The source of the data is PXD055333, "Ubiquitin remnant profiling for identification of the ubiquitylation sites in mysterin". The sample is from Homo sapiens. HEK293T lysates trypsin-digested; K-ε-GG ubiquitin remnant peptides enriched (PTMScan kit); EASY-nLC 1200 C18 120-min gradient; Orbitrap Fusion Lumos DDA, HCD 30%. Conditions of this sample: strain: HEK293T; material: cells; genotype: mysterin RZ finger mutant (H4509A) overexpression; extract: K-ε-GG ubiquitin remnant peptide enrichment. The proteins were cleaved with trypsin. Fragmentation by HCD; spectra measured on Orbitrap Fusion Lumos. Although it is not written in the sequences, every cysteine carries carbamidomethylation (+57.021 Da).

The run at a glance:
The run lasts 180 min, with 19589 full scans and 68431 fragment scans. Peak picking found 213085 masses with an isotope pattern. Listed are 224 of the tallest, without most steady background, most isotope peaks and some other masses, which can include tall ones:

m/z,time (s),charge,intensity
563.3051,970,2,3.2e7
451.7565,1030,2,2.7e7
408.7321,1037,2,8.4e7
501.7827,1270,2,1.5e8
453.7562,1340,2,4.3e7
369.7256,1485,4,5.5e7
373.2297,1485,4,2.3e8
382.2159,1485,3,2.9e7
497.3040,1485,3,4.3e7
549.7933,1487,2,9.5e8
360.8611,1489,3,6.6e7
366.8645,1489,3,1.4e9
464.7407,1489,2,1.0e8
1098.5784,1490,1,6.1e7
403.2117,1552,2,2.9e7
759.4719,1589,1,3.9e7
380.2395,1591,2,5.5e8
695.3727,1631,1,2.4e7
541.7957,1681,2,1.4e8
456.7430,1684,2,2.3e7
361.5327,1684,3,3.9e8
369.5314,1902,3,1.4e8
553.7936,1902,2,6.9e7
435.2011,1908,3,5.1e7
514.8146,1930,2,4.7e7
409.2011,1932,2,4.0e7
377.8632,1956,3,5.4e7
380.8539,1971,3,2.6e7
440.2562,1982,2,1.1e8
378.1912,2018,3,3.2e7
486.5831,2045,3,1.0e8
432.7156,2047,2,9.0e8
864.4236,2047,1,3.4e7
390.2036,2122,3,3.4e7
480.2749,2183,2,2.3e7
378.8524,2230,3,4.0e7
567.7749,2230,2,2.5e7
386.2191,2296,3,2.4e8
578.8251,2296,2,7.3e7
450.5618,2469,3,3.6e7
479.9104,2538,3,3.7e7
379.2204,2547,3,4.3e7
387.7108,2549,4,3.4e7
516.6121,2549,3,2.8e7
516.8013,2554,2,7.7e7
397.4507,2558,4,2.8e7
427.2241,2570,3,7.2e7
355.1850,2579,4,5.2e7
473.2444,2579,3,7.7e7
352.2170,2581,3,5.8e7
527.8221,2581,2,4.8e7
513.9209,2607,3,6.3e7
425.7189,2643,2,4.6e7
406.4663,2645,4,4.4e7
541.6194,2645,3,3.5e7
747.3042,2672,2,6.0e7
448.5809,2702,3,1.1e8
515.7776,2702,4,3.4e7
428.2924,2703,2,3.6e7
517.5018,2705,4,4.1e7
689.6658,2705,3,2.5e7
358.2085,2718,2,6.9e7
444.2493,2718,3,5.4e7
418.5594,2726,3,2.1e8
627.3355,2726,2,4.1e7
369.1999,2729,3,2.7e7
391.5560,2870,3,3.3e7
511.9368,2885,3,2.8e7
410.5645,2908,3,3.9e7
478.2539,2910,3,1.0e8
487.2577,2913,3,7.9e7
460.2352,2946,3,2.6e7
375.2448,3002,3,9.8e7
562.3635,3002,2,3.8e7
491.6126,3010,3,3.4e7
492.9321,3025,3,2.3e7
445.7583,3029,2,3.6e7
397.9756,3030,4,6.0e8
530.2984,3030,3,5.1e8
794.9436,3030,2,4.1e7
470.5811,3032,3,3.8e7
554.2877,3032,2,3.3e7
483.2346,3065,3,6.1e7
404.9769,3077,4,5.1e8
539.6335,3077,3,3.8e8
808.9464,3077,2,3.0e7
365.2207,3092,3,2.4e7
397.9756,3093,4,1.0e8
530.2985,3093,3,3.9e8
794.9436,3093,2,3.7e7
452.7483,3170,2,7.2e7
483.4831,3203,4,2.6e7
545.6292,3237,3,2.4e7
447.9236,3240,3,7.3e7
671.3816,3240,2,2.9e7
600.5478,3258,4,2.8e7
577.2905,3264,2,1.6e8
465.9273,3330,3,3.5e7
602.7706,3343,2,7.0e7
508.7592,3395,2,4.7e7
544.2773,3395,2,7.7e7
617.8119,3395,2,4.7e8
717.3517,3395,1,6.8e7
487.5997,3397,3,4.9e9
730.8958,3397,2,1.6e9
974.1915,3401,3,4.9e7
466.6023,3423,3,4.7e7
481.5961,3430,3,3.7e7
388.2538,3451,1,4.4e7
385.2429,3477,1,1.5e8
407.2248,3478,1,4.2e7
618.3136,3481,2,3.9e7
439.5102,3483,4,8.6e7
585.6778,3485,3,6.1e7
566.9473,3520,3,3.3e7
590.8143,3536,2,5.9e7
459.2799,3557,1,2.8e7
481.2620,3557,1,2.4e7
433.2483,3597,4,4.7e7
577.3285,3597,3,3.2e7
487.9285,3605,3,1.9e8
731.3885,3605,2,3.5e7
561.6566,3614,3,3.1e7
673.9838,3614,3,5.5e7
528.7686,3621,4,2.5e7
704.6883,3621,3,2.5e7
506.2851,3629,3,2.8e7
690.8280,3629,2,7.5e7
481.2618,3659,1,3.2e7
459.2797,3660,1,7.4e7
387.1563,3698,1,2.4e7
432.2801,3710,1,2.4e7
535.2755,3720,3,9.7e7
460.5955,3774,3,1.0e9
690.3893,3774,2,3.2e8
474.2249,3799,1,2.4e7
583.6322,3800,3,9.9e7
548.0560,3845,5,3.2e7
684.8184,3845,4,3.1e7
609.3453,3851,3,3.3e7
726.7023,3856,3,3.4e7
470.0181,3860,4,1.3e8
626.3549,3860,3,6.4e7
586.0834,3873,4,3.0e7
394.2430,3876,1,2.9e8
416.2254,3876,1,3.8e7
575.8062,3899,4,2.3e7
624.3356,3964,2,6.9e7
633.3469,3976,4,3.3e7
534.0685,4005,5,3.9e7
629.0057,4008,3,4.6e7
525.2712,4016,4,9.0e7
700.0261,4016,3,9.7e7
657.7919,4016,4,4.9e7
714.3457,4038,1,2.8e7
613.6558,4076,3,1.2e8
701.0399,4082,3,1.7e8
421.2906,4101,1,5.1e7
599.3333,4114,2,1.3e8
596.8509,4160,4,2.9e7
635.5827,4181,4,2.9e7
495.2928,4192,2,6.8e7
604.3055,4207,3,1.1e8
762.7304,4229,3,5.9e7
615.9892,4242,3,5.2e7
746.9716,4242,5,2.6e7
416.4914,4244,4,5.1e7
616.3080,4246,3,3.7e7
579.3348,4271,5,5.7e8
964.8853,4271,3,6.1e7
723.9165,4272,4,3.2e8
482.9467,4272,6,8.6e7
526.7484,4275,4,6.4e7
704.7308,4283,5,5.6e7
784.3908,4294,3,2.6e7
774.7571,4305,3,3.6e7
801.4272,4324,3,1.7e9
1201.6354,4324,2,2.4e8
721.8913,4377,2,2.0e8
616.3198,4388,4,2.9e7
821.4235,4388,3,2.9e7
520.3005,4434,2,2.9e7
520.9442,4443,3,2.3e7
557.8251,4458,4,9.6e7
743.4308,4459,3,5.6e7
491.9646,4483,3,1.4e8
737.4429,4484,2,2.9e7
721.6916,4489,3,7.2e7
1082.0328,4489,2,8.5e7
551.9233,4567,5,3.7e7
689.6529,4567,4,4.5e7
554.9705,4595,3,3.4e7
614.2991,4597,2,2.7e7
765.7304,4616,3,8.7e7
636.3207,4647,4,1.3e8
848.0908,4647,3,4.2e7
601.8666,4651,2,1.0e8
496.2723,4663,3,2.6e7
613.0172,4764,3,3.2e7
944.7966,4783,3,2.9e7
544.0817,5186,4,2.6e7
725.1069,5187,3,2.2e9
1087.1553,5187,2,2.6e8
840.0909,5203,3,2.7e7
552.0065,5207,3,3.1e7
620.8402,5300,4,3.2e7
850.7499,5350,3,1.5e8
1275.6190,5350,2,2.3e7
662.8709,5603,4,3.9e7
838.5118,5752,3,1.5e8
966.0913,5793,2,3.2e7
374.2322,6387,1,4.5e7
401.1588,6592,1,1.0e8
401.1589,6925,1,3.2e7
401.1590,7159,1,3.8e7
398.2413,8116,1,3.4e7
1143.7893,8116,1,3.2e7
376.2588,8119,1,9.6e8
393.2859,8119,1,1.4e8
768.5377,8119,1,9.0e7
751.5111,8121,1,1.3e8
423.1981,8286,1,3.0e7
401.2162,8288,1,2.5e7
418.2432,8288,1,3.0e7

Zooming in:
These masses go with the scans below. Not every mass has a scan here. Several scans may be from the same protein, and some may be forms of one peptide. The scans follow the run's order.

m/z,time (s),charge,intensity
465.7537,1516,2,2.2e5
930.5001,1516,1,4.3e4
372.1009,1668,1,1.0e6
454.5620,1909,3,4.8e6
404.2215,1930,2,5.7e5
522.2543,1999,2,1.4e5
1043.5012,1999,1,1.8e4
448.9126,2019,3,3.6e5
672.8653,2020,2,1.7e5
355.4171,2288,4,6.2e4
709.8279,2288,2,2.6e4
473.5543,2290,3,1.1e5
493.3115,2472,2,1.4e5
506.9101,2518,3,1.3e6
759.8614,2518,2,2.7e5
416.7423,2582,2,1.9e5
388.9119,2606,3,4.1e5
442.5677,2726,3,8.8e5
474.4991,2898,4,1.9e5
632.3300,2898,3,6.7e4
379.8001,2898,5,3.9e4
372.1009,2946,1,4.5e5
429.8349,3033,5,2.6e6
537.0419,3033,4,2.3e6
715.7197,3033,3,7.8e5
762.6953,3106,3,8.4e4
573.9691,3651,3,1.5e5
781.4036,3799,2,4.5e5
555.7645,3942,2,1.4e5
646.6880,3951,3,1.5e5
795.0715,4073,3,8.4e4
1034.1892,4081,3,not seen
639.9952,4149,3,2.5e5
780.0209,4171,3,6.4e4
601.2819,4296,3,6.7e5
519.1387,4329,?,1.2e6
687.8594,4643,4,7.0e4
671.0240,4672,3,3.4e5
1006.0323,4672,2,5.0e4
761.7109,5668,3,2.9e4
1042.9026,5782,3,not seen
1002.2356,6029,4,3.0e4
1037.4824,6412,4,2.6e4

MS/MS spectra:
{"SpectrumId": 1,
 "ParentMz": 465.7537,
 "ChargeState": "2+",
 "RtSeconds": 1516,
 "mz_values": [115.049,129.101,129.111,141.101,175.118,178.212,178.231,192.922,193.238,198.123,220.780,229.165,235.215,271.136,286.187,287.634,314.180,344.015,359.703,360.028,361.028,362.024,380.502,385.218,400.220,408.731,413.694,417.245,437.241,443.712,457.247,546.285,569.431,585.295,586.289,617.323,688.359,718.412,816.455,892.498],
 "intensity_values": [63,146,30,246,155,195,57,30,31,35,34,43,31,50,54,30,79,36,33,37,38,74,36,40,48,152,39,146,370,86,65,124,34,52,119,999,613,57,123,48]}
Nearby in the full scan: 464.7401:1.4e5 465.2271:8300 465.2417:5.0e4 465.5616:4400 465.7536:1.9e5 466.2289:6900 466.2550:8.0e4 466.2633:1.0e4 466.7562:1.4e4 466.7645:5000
Likeliest peptide: K[GG]AAELER
Match probability: 99%
Close rivals: none found
From: Secretory carrier-associated membrane protein 2 (SCAMP2, O15127)
Ions assigned:
175.118: y1
417.245: y3
546.285: y4
617.323: y5
688.359: y6
314.180: b2
385.218: b3
400.220: y3-NH3
286.187: a2

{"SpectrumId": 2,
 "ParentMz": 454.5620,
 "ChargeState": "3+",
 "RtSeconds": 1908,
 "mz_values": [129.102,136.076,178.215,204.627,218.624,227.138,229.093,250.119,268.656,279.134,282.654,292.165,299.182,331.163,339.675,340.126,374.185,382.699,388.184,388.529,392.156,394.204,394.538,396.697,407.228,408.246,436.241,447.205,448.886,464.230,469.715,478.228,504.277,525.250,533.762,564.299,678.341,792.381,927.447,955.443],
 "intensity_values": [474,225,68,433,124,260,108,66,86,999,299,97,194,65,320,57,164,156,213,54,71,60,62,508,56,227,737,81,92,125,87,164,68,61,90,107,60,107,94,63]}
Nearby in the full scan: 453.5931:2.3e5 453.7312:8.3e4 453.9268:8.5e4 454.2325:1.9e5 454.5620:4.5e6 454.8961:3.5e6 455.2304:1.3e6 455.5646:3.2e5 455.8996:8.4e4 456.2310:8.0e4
Likeliest peptide: unidentified

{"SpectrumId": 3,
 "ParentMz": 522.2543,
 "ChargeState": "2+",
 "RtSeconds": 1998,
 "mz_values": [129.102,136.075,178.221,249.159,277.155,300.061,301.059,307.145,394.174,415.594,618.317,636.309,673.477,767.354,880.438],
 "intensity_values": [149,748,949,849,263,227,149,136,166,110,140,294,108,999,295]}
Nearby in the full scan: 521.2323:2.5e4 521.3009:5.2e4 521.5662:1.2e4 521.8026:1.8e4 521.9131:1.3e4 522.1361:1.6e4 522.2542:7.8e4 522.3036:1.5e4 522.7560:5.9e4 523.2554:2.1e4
Likeliest peptide: YLMK[GG]SCK
Match probability: 99%
Close rivals: none found
From: CCR4-NOT transcription complex subunit 8 (CNOT8, Q9UFF9) (or a close relative)
Ions assigned:
307.145: y2
394.174: y3
636.309: y4
767.354: y5
880.438: y6
277.155: b2
129.102: y1-H2O
249.159: a2
136.075: immonium Y

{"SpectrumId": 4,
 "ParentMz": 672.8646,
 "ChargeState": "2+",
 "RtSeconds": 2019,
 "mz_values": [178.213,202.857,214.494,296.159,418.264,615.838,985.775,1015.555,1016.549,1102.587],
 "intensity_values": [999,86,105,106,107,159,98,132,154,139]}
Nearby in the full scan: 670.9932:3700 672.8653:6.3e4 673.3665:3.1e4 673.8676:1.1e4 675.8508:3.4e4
Likeliest peptide: K[GG]SNQQNLGTIK
Match probability: 90%
Close rivals: none found
From: Ribonucleoside-diphosphate reductase large subunit (RRM1, P23921)
Ions assigned:
418.264: y4
1015.555: y9
1102.587: y10
1016.549: y9+i

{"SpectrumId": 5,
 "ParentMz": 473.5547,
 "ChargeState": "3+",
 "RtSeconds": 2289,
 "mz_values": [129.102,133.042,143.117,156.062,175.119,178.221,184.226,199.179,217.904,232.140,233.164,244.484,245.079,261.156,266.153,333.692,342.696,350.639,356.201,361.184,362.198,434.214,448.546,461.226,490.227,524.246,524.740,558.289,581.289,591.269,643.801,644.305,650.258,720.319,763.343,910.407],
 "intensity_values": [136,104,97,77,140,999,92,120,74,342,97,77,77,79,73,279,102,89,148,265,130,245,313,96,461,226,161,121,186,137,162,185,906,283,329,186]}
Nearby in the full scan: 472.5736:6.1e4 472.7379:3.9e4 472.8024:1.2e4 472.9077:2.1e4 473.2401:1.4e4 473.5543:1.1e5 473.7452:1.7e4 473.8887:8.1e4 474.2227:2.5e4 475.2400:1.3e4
Likeliest peptide: EK[GG]HFLCEEGR
Match probability: 99%
Close rivals: none found
From: E3 ubiquitin-protein ligase ZNF598 (ZNF598, Q86UK7)
Ions assigned:
175.119: y1
232.140: y2
361.184: y3
490.227: y4
650.258: y5
763.343: y6
910.407: y7
133.042: immonium C(cam)

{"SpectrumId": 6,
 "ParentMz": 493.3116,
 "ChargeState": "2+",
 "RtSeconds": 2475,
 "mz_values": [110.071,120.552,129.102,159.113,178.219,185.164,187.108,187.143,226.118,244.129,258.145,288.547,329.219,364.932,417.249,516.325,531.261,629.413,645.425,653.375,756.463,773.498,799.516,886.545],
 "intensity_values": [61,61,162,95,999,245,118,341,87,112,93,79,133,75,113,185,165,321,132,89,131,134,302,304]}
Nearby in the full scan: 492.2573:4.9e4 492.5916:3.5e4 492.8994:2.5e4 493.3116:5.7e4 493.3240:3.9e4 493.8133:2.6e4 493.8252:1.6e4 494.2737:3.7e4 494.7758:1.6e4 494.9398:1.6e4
Likeliest peptide: VSGILVK[GG]R
Match probability: 99%
Close rivals: none found
From: Cleavage and polyadenylation specificity factor subunit 3 (CPSF3, Q9UKF6)
Ions assigned:
516.325: y3
629.413: y4
799.516: y6
886.545: y7
187.108: b2
244.129: b3
226.118: b3-H2O
159.113: a2
258.145: int SGI

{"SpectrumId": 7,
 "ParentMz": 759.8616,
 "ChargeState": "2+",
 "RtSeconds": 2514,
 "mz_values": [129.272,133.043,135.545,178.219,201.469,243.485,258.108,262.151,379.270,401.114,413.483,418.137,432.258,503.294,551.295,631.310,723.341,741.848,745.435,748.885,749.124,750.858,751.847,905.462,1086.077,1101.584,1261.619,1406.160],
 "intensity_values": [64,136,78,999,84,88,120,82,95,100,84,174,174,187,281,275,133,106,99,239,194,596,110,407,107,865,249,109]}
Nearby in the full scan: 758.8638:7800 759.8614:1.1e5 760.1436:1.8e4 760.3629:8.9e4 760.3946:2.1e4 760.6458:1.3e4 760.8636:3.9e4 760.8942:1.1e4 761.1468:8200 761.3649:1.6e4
Likeliest peptide: QECPVCK[GG]AGISR
Match probability: 99%
Close rivals: none found
From: E3 ubiquitin-protein ligase RNF5 (RNF5, Q99942)
Ions assigned:
262.151: y2
432.258: y4
503.294: y5
745.435: y6
905.462: y7
1101.584: y9
551.295: y9²⁺
1261.619: y10
631.310: y10²⁺
258.108: b2
418.137: b3
401.114: b3-NH3
750.858: precursor-H2O²⁺
133.043: immonium C(cam)

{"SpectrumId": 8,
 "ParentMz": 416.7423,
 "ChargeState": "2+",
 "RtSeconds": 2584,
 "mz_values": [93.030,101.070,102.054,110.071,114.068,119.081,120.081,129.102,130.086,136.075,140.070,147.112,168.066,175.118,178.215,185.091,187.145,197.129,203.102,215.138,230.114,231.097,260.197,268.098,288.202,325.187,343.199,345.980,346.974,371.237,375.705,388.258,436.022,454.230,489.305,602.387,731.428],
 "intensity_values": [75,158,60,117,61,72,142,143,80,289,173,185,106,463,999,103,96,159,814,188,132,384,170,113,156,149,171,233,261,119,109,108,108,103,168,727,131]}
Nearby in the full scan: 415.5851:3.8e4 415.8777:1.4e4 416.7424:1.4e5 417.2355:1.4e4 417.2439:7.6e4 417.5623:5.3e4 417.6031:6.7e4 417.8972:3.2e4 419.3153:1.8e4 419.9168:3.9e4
Likeliest peptide: TELTQIK
Match probability: 98%
Close rivals: none found
From: RNA-binding protein Raly (RALY, Q9UKM9)
Ions assigned:
147.112: y1
260.197: y2
388.258: y3
489.305: y4
602.387: y5
731.428: y6
231.097: b2
129.102: y1-H2O
130.086: y1-NH3
203.102: a2
325.187: int LTQ-H2O
343.199: int LTQ
101.070: immonium Q
102.054: immonium E

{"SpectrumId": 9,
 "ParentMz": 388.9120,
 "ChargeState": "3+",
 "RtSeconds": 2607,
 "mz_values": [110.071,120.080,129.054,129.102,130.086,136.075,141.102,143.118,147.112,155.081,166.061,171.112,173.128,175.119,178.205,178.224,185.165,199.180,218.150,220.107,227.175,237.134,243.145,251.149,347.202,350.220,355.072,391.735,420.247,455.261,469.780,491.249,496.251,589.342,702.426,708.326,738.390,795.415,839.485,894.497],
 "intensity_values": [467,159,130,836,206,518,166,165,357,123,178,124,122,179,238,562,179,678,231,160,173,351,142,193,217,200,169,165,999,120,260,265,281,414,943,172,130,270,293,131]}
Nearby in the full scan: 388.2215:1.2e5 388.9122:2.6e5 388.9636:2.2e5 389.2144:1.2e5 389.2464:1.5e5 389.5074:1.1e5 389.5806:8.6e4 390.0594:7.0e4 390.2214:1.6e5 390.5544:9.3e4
Likeliest peptide: LLVHLK[GG]ATR
Match probability: 99%
Close rivals: none found
From: Splicing factor 3B subunit 2 (SF3B2, Q13435)
Ions assigned:
175.119: y1
347.202: y3
589.342: y4
702.426: y5
839.485: y6
420.247: y6²⁺
469.780: y7²⁺
227.175: b2
199.180: a2
350.220: int LVH
110.071: immonium H

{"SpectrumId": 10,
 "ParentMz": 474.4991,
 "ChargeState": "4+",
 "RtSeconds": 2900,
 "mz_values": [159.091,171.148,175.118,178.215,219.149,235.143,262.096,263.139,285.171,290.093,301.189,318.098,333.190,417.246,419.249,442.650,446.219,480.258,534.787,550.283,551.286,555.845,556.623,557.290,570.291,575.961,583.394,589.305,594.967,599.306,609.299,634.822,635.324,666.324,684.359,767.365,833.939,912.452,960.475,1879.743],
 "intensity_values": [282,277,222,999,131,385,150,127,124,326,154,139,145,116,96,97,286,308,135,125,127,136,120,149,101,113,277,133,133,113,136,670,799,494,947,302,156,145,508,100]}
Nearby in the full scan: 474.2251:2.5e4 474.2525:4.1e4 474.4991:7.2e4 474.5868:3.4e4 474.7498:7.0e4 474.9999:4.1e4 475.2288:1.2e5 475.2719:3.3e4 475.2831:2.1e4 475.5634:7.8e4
Likeliest peptide: IN[Deamidated]GK[GG]VAERPQHMLMR
Match probability: 90%
Close rivals: none found
From: Ribonucleoside-diphosphate reductase large subunit (RRM1, P23921)
Ions assigned:
175.118: y1
419.249: y3
550.283: y4
912.452: y7
534.787: y8²⁺
599.306: y9²⁺
634.822: y10²⁺
684.359: y11²⁺
833.939: y13²⁺
635.324: y10²⁺+i

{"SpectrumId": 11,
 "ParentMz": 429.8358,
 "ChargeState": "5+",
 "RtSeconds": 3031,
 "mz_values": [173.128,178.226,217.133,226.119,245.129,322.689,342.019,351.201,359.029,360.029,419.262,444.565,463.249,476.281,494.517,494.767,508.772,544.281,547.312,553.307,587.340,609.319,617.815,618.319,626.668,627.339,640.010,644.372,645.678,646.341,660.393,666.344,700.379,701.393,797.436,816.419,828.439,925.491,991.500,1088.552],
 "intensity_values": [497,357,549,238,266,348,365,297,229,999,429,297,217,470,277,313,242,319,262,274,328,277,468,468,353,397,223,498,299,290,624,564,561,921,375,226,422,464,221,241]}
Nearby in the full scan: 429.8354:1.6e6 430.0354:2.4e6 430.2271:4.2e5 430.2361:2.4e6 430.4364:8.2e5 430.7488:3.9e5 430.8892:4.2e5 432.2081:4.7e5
Likeliest peptide: IPFIRPADQYKDPQSK[GG]K
Match probability: 65%
Close rivals: IPFIRPADQYKDPQSKK[GG] (confidence 25%)
From: Unconventional myosin-VI (MYO6, Q9UM54)
Ions assigned for the leading candidate:
476.281: y3
701.393: y5
351.201: y5²⁺
816.419: y6
618.319: y9²⁺
645.678: y15³⁺
609.319: y9-H2O²⁺
991.500: b16-NH3²⁺

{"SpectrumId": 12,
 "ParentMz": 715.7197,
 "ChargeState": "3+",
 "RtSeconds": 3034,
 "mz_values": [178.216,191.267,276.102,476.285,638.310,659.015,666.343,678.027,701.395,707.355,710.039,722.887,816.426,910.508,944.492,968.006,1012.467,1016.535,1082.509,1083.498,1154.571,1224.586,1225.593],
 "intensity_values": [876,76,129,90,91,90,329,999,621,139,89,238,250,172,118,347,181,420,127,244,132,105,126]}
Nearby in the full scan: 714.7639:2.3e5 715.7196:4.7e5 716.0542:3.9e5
Likeliest peptide: IPFIRPADQYKDPQSK[GG]K
Match probability: 85%
Close rivals: none found
From: Unconventional myosin-VI (MYO6, Q9UM54)
Ions assigned:
476.285: y3
701.395: y5
816.426: y6
968.006: y15²⁺
1016.535: y16²⁺
678.027: y16³⁺
910.508: b8
722.887: b12²⁺
710.039: precursor-NH3³⁺

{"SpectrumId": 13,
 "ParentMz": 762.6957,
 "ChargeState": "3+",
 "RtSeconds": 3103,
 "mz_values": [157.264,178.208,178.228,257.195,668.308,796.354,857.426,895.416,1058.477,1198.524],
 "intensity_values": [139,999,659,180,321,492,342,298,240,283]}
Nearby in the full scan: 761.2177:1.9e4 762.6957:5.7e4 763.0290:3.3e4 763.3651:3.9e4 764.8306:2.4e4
Likeliest peptide: VAGCSVHK[GG]GYAFVQYSNER
Match probability: 60%
Close rivals: none found
From: RNA-binding protein Raly (RALY, Q9UKM9), if the peptide is right
Ions assigned:
668.308: y5
796.354: y6
895.416: y7
1058.477: y17²⁺

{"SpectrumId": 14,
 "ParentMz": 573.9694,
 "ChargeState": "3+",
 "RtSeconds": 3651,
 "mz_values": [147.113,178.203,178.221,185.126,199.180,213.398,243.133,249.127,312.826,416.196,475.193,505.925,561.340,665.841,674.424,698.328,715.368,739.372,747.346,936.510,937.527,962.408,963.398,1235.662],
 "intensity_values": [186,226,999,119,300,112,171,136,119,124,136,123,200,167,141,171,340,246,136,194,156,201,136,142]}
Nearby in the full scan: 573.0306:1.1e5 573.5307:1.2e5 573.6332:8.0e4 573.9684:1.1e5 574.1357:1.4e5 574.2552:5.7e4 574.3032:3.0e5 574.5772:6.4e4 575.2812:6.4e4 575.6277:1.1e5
Likeliest peptide: LENQEGIDFIK[GG]ATK
Match probability: 90%
Close rivals: none found
From: Spindle and kinetochore-associated protein 3 (SKA3, Q8IX90)
Ions assigned:
147.113: y1
561.340: y4
674.424: y5
936.510: y7
1235.662: y10
739.372: y12²⁺
243.133: b2

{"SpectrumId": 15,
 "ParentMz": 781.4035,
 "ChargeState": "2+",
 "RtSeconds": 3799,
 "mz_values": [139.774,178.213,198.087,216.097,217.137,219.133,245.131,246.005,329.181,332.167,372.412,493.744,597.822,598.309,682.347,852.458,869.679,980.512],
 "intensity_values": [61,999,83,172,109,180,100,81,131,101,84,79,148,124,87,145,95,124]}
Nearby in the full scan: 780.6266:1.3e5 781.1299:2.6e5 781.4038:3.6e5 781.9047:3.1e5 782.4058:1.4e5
Likeliest peptide: QSLQK[GG]AVQQSMLS
Match probability: 85%
Close rivals: none found
From: Tax1-binding protein 3 (TAX1BP3, O14907)
Ions assigned:
219.133: y2
216.097: b2
329.181: b3
332.167: y3-H2O
198.087: b2-H2O
682.347: b5-NH3
852.458: b7-NH3
980.512: b8-NH3
597.822: b10-H2O²⁺
598.309: b10-NH3²⁺
217.137: int ML-CO
245.131: int ML

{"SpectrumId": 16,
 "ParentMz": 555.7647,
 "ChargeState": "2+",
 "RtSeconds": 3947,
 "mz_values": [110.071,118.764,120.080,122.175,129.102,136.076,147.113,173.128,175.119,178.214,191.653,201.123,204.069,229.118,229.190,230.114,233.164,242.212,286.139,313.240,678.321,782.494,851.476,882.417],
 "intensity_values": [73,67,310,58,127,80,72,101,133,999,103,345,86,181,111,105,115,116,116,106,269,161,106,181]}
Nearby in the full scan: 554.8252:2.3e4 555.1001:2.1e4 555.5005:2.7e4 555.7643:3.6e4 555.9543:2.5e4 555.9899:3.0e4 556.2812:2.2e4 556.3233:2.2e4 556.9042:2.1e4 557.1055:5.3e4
Likeliest peptide: unknown

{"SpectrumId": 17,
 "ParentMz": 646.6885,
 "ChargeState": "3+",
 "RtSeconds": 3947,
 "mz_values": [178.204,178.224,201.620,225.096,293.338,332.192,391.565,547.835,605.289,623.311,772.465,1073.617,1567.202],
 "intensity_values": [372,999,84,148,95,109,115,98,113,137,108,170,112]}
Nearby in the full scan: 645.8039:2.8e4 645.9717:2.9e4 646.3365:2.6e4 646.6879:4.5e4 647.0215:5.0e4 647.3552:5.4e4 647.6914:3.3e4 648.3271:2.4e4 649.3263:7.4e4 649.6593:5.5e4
Likeliest peptide: HSPMVAK[GG]STLDIVLANK
Match probability: 90%
Close rivals: none found
From: Ribonucleoside-diphosphate reductase large subunit (RRM1, P23921)
Ions assigned:
332.192: y3
772.465: y7
1073.617: y10
225.096: b2
605.289: b6-H2O

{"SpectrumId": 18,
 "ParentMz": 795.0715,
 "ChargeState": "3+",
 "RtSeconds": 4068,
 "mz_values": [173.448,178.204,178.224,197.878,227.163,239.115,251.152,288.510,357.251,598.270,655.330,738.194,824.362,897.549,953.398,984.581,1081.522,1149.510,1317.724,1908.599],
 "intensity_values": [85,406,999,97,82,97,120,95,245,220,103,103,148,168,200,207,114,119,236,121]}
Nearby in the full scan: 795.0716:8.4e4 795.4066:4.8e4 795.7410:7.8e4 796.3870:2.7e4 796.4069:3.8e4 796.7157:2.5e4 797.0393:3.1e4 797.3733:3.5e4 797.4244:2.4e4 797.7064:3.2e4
Likeliest peptide: HIMSEPEEITTMSGQK[GG]LPLK
Match probability: 90%
Close rivals: none found
From: Cleavage and polyadenylation specificity factor subunit 3 (CPSF3, Q9UKF6)
Ions assigned:
357.251: y3
897.549: y7
984.581: y8
1317.724: y11
251.152: b2
598.270: b5
824.362: b7
953.398: b8
1149.510: b10-H2O

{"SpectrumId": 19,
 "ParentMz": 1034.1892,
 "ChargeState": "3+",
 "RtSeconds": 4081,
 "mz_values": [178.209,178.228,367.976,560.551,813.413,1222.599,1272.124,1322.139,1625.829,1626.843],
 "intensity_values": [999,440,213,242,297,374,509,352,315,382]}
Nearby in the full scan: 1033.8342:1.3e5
Likeliest peptide: ITSGVVVCQCGLSIPSHSSELTEQK[GG]LR via the M+1 peak
Match probability: 60%
Close rivals: none found
From: RPA-interacting protein (RPAIN, Q86UA6), if the peptide is right
Ions assigned:
1625.829: y13
813.413: y13²⁺
1222.599: y20²⁺
1272.124: y21²⁺
1626.843: y13+i

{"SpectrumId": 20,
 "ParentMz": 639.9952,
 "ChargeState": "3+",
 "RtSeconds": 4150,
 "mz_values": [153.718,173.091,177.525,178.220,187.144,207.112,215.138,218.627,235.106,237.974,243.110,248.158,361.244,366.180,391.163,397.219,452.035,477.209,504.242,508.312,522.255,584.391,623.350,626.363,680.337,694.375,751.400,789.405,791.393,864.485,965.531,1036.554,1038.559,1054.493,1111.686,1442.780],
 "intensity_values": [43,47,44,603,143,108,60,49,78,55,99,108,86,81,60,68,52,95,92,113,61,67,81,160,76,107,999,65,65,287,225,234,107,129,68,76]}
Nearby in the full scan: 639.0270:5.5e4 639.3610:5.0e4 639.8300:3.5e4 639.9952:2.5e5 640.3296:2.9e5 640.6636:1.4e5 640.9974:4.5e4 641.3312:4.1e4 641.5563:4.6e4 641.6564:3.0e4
Likeliest peptide: FSNQYK[GG]ATIGADFLTK
Match probability: 99%
Close rivals: none found
From: Ras-related protein Rab-7a (RAB7A, P51149)
Ions assigned:
248.158: y2
361.244: y3
508.312: y4
623.350: y5
694.375: y6
751.400: y7
864.485: y8
965.531: y9
1036.554: y10
235.106: b2
477.209: b4
1054.493: b8
207.112: a2
173.091: int AT
187.144: int TI-CO
215.138: int TI
243.110: int NQ
391.163: int GADF

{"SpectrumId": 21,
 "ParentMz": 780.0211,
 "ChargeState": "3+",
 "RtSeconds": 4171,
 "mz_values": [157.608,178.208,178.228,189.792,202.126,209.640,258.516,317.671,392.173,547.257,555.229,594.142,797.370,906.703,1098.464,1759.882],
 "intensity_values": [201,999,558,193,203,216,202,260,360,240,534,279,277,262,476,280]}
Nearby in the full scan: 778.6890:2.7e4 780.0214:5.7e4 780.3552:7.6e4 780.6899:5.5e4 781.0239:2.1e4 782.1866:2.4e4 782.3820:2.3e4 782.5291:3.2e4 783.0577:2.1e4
Likeliest peptide: MKELFFEDSIDDAK[GG]YCGR
Match probability: 60%
Close rivals: none found
From: CCR4-NOT transcription complex subunit 8 (CNOT8, Q9UFF9), if the peptide is right
Ions assigned:
392.173: y3
555.229: y4
797.370: y5
1098.464: y8

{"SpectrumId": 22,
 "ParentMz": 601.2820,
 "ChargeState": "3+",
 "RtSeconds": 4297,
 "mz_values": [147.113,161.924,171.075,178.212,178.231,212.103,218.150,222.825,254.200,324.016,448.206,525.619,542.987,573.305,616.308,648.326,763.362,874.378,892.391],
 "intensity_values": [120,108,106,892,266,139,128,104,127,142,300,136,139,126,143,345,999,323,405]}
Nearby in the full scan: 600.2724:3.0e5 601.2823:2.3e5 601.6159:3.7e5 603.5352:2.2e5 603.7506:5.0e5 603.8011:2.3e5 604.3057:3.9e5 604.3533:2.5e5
Likeliest peptide: MK[GG]ELFFEDSIDDAK
Match probability: 90%
Close rivals: none found
From: CCR4-NOT transcription complex subunit 8 (CNOT8, Q9UFF9)
Ions assigned:
147.113: y1
218.150: y2
448.206: y4
648.326: y6
892.391: y8
616.308: b4
874.378: y8-H2O

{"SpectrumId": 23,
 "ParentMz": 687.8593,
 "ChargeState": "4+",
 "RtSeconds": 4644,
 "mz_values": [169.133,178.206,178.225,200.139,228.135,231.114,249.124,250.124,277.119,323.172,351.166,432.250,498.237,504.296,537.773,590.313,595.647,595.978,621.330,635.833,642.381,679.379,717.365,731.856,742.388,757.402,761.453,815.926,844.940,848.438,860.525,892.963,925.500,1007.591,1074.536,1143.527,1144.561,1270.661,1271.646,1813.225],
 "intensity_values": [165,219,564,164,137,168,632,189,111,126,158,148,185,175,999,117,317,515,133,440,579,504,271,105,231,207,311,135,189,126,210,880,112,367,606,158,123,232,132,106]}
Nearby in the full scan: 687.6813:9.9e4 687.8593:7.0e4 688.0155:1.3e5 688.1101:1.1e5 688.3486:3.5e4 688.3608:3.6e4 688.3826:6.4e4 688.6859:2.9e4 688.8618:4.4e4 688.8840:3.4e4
Likeliest peptide: NLNK[GG]IIDINYYPVPEACLSNKR
Match probability: 90%
Close rivals: none found
From: Ribonucleoside-diphosphate reductase large subunit (RRM1, P23921)
Ions assigned:
504.296: y4
848.438: y7
1074.536: y9
537.773: y9²⁺
1270.661: y11
635.833: y11²⁺
717.365: y12²⁺
228.135: b2
925.500: b7
200.139: a2

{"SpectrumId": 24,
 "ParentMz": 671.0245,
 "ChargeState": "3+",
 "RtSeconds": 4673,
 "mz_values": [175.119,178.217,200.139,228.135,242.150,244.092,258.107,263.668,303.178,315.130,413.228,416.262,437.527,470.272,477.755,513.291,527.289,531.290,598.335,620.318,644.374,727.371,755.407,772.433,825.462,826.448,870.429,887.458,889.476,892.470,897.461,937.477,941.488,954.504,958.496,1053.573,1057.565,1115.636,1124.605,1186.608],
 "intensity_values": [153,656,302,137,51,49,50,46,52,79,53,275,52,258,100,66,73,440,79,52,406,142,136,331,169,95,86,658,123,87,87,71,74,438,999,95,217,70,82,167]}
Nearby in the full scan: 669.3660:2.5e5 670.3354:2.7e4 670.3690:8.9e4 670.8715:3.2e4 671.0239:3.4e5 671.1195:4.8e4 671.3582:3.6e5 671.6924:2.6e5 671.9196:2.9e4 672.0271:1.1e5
Likeliest peptide: NLK[GG]GGLQEVADQLDLQR
Match probability: 99%
Close rivals: none found
From: CCR4-NOT transcription complex subunit 8 (CNOT8, Q9UFF9)
Ions assigned:
175.119: y1
303.178: y2
416.262: y3
531.290: y4
644.374: y5
772.433: y6
887.458: y7
958.496: y8
1057.565: y9
1186.608: y10
892.470: y15²⁺
228.135: b2
470.272: b3
527.289: b4
825.462: b7
413.228: b7²⁺
954.504: b8
477.755: b8²⁺
1053.573: b9
1124.605: b10
620.318: b11²⁺
755.407: y6-NH3
870.429: y7-NH3
937.477: b8-NH3
200.139: a2
242.150: int LQ
244.092: int DQ
258.107: int QE
315.130: int ADQ

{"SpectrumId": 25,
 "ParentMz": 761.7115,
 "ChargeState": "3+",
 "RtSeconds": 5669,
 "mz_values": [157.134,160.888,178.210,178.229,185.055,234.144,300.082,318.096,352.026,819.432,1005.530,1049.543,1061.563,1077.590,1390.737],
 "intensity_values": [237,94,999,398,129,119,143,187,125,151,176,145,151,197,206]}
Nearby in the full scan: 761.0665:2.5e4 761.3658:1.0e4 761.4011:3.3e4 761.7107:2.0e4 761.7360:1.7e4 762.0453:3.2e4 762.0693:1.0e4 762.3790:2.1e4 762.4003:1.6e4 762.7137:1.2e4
Likeliest peptide: DDSIEGIYDTLK[GG]QCALISK
Match probability: 90%
Close rivals: none found
From: Ribonucleoside-diphosphate reductase large subunit (RRM1, P23921)
Ions assigned:
234.144: y2
819.432: y7
1061.563: y8
1390.737: y11
318.096: b3
300.082: b3-H2O

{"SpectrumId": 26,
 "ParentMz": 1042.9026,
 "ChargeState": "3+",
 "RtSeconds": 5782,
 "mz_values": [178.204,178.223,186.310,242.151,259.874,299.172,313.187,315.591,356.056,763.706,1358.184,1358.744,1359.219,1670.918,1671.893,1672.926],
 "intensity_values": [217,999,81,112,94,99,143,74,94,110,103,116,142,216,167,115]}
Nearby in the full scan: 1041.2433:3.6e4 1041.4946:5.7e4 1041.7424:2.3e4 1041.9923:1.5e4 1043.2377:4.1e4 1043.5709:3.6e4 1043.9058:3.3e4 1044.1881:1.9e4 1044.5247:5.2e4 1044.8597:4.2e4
Likeliest peptide: AIGAVPLIQGEYMIPCEK[GG]VSTLPAITLK
Match probability: 30%
Close rivals: AIGAVPLIQGEYMIPCEKVSTLPAITLK[GG] (confidence 25%)
From: Cathepsin D (CTSD, P07339), if the peptide is right
Ions assigned for the leading candidate:
1670.918: y14
242.151: b3
313.187: b4

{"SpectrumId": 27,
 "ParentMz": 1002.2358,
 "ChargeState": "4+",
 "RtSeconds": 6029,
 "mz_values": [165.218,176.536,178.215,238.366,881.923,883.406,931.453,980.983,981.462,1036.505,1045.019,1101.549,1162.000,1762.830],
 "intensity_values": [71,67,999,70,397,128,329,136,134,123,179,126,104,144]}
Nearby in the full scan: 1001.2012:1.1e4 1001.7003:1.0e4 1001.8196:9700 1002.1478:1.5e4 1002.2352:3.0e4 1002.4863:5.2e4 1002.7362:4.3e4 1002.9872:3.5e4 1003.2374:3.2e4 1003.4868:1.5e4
Likeliest peptide: TAVDCAEQNSK[GG]IMELLQVVPSCVASLDDVAETDRK
Match probability: 60%
Close rivals: none found
From: Ankyrin repeat domain-containing protein 27 (ANKRD27, Q96NW4), if the peptide is right
Ions assigned:
1762.830: y16
881.923: y16²⁺
931.453: y17²⁺
980.983: y18²⁺
1045.019: y19²⁺
1101.549: y20²⁺
1036.505: y19-NH3²⁺

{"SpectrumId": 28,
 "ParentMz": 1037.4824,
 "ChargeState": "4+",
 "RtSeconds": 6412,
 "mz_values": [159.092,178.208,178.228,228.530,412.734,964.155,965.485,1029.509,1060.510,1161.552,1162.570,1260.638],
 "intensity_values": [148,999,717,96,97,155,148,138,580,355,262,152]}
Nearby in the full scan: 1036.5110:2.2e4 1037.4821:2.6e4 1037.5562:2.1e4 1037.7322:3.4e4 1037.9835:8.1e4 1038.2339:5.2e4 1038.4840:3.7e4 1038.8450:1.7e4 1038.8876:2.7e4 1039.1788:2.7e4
Likeliest peptide: EQGPYETYEGSPVSK[GG]GILQYDMWNVTPTDLWDWK
Match probability: 60%
Close rivals: none found
From: Ribonucleoside-diphosphate reductase large subunit (RRM1, P23921), if the peptide is right
Ions assigned:
1060.510: y8
1161.552: y9
1260.638: y10
1162.570: y18²⁺
159.092: immonium W

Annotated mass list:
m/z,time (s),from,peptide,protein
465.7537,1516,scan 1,K[GG]AAELER,SCAMP2
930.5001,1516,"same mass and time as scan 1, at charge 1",K[GG]AAELER,SCAMP2
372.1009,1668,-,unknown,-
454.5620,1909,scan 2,unknown,-
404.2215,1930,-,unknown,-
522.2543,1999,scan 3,YLMK[GG]SCK,CNOT8 (or a close relative)
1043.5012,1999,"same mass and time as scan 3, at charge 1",YLMK[GG]SCK,CNOT8 (or a close relative)
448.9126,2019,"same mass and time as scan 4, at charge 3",K[GG]SNQQNLGTIK,RRM1
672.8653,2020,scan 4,K[GG]SNQQNLGTIK,RRM1
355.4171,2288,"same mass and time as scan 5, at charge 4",EK[GG]HFLCEEGR,ZNF598
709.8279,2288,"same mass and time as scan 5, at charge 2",EK[GG]HFLCEEGR,ZNF598
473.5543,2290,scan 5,EK[GG]HFLCEEGR,ZNF598
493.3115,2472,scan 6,VSGILVK[GG]R,CPSF3
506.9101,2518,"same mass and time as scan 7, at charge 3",QECPVCK[GG]AGISR,RNF5
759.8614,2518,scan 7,QECPVCK[GG]AGISR,RNF5
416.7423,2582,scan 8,TELTQIK,RALY
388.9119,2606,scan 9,LLVHLK[GG]ATR,SF3B2
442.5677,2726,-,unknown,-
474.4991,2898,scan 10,IN[Deamidated]GK[GG]VAERPQHMLMR,RRM1
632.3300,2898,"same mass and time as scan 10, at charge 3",IN[Deamidated]GK[GG]VAERPQHMLMR,RRM1
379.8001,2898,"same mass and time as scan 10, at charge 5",IN[Deamidated]GK[GG]VAERPQHMLMR,RRM1
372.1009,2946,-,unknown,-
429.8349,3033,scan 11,IPFIRPADQYKDPQSK[GG]K (site uncertain),MYO6
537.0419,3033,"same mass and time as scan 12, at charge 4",IPFIRPADQYKDPQSK[GG]K,MYO6
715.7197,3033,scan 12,IPFIRPADQYKDPQSK[GG]K,MYO6
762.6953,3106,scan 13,VAGCSVHK[GG]GYAFVQYSNER (uncertain),"RALY, if the peptide is right"
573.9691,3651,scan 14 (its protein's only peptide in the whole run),LENQEGIDFIK[GG]ATK,SKA3 (rests on one peptide)
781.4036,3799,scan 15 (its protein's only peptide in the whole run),QSLQK[GG]AVQQSMLS,TAX1BP3 (rests on one peptide)
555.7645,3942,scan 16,unknown,-
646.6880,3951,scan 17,HSPMVAK[GG]STLDIVLANK,RRM1
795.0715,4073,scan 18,HIMSEPEEITTMSGQK[GG]LPLK,CPSF3
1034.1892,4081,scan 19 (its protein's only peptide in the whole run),ITSGVVVCQCGLSIPSHSSELTEQK[GG]LR via the M+1 peak (uncertain),"RPAIN, if the peptide is right (rests on one peptide)"
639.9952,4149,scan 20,FSNQYK[GG]ATIGADFLTK,RAB7A
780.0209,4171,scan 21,MKELFFEDSIDDAK[GG]YCGR (uncertain),"CNOT8, if the peptide is right"
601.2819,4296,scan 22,MK[GG]ELFFEDSIDDAK,CNOT8
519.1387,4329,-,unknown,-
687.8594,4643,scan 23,NLNK[GG]IIDINYYPVPEACLSNKR,RRM1
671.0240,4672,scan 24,NLK[GG]GGLQEVADQLDLQR,CNOT8
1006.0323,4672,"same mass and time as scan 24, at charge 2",NLK[GG]GGLQEVADQLDLQR,CNOT8
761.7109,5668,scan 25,DDSIEGIYDTLK[GG]QCALISK,RRM1
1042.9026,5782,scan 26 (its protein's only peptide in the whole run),AIGAVPLIQGEYMIPCEK[GG]VSTLPAITLK (only a guess),"CTSD, if the peptide is right (rests on one peptide)"
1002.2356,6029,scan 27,TAVDCAEQNSK[GG]IMELLQVVPSCVASLDDVAETDRK (uncertain),"ANKRD27, if the peptide is right"
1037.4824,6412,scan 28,EQGPYETYEGSPVSK[GG]GILQYDMWNVTPTDLWDWK (uncertain),"RRM1, if the peptide is right"

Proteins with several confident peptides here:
- Scans 3, 22 and 24: 3 peptides of CCR4-NOT transcription complex subunit 8 (CNOT8, Q9UFF9). These scans cover residues 197-220 and 241-254 of its 292 residues. 1 of the peptides could also come from a close relative. Scan 21 may belong here too.
- Scans 4, 10, 17, 23 and 25: 5 peptides of Ribonucleoside-diphosphate reductase large subunit (RRM1, P23921). These scans cover residues 112-128, 159-173, 225-243, 414-424 and 476-497 of its 792 residues. Scan 28 may belong here too.
- Scans 6 and 18: 2 peptides of Cleavage and polyadenylation specificity factor subunit 3 (CPSF3, Q9UKF6). These scans cover residues 366-385 and 481-488 of its 684 residues.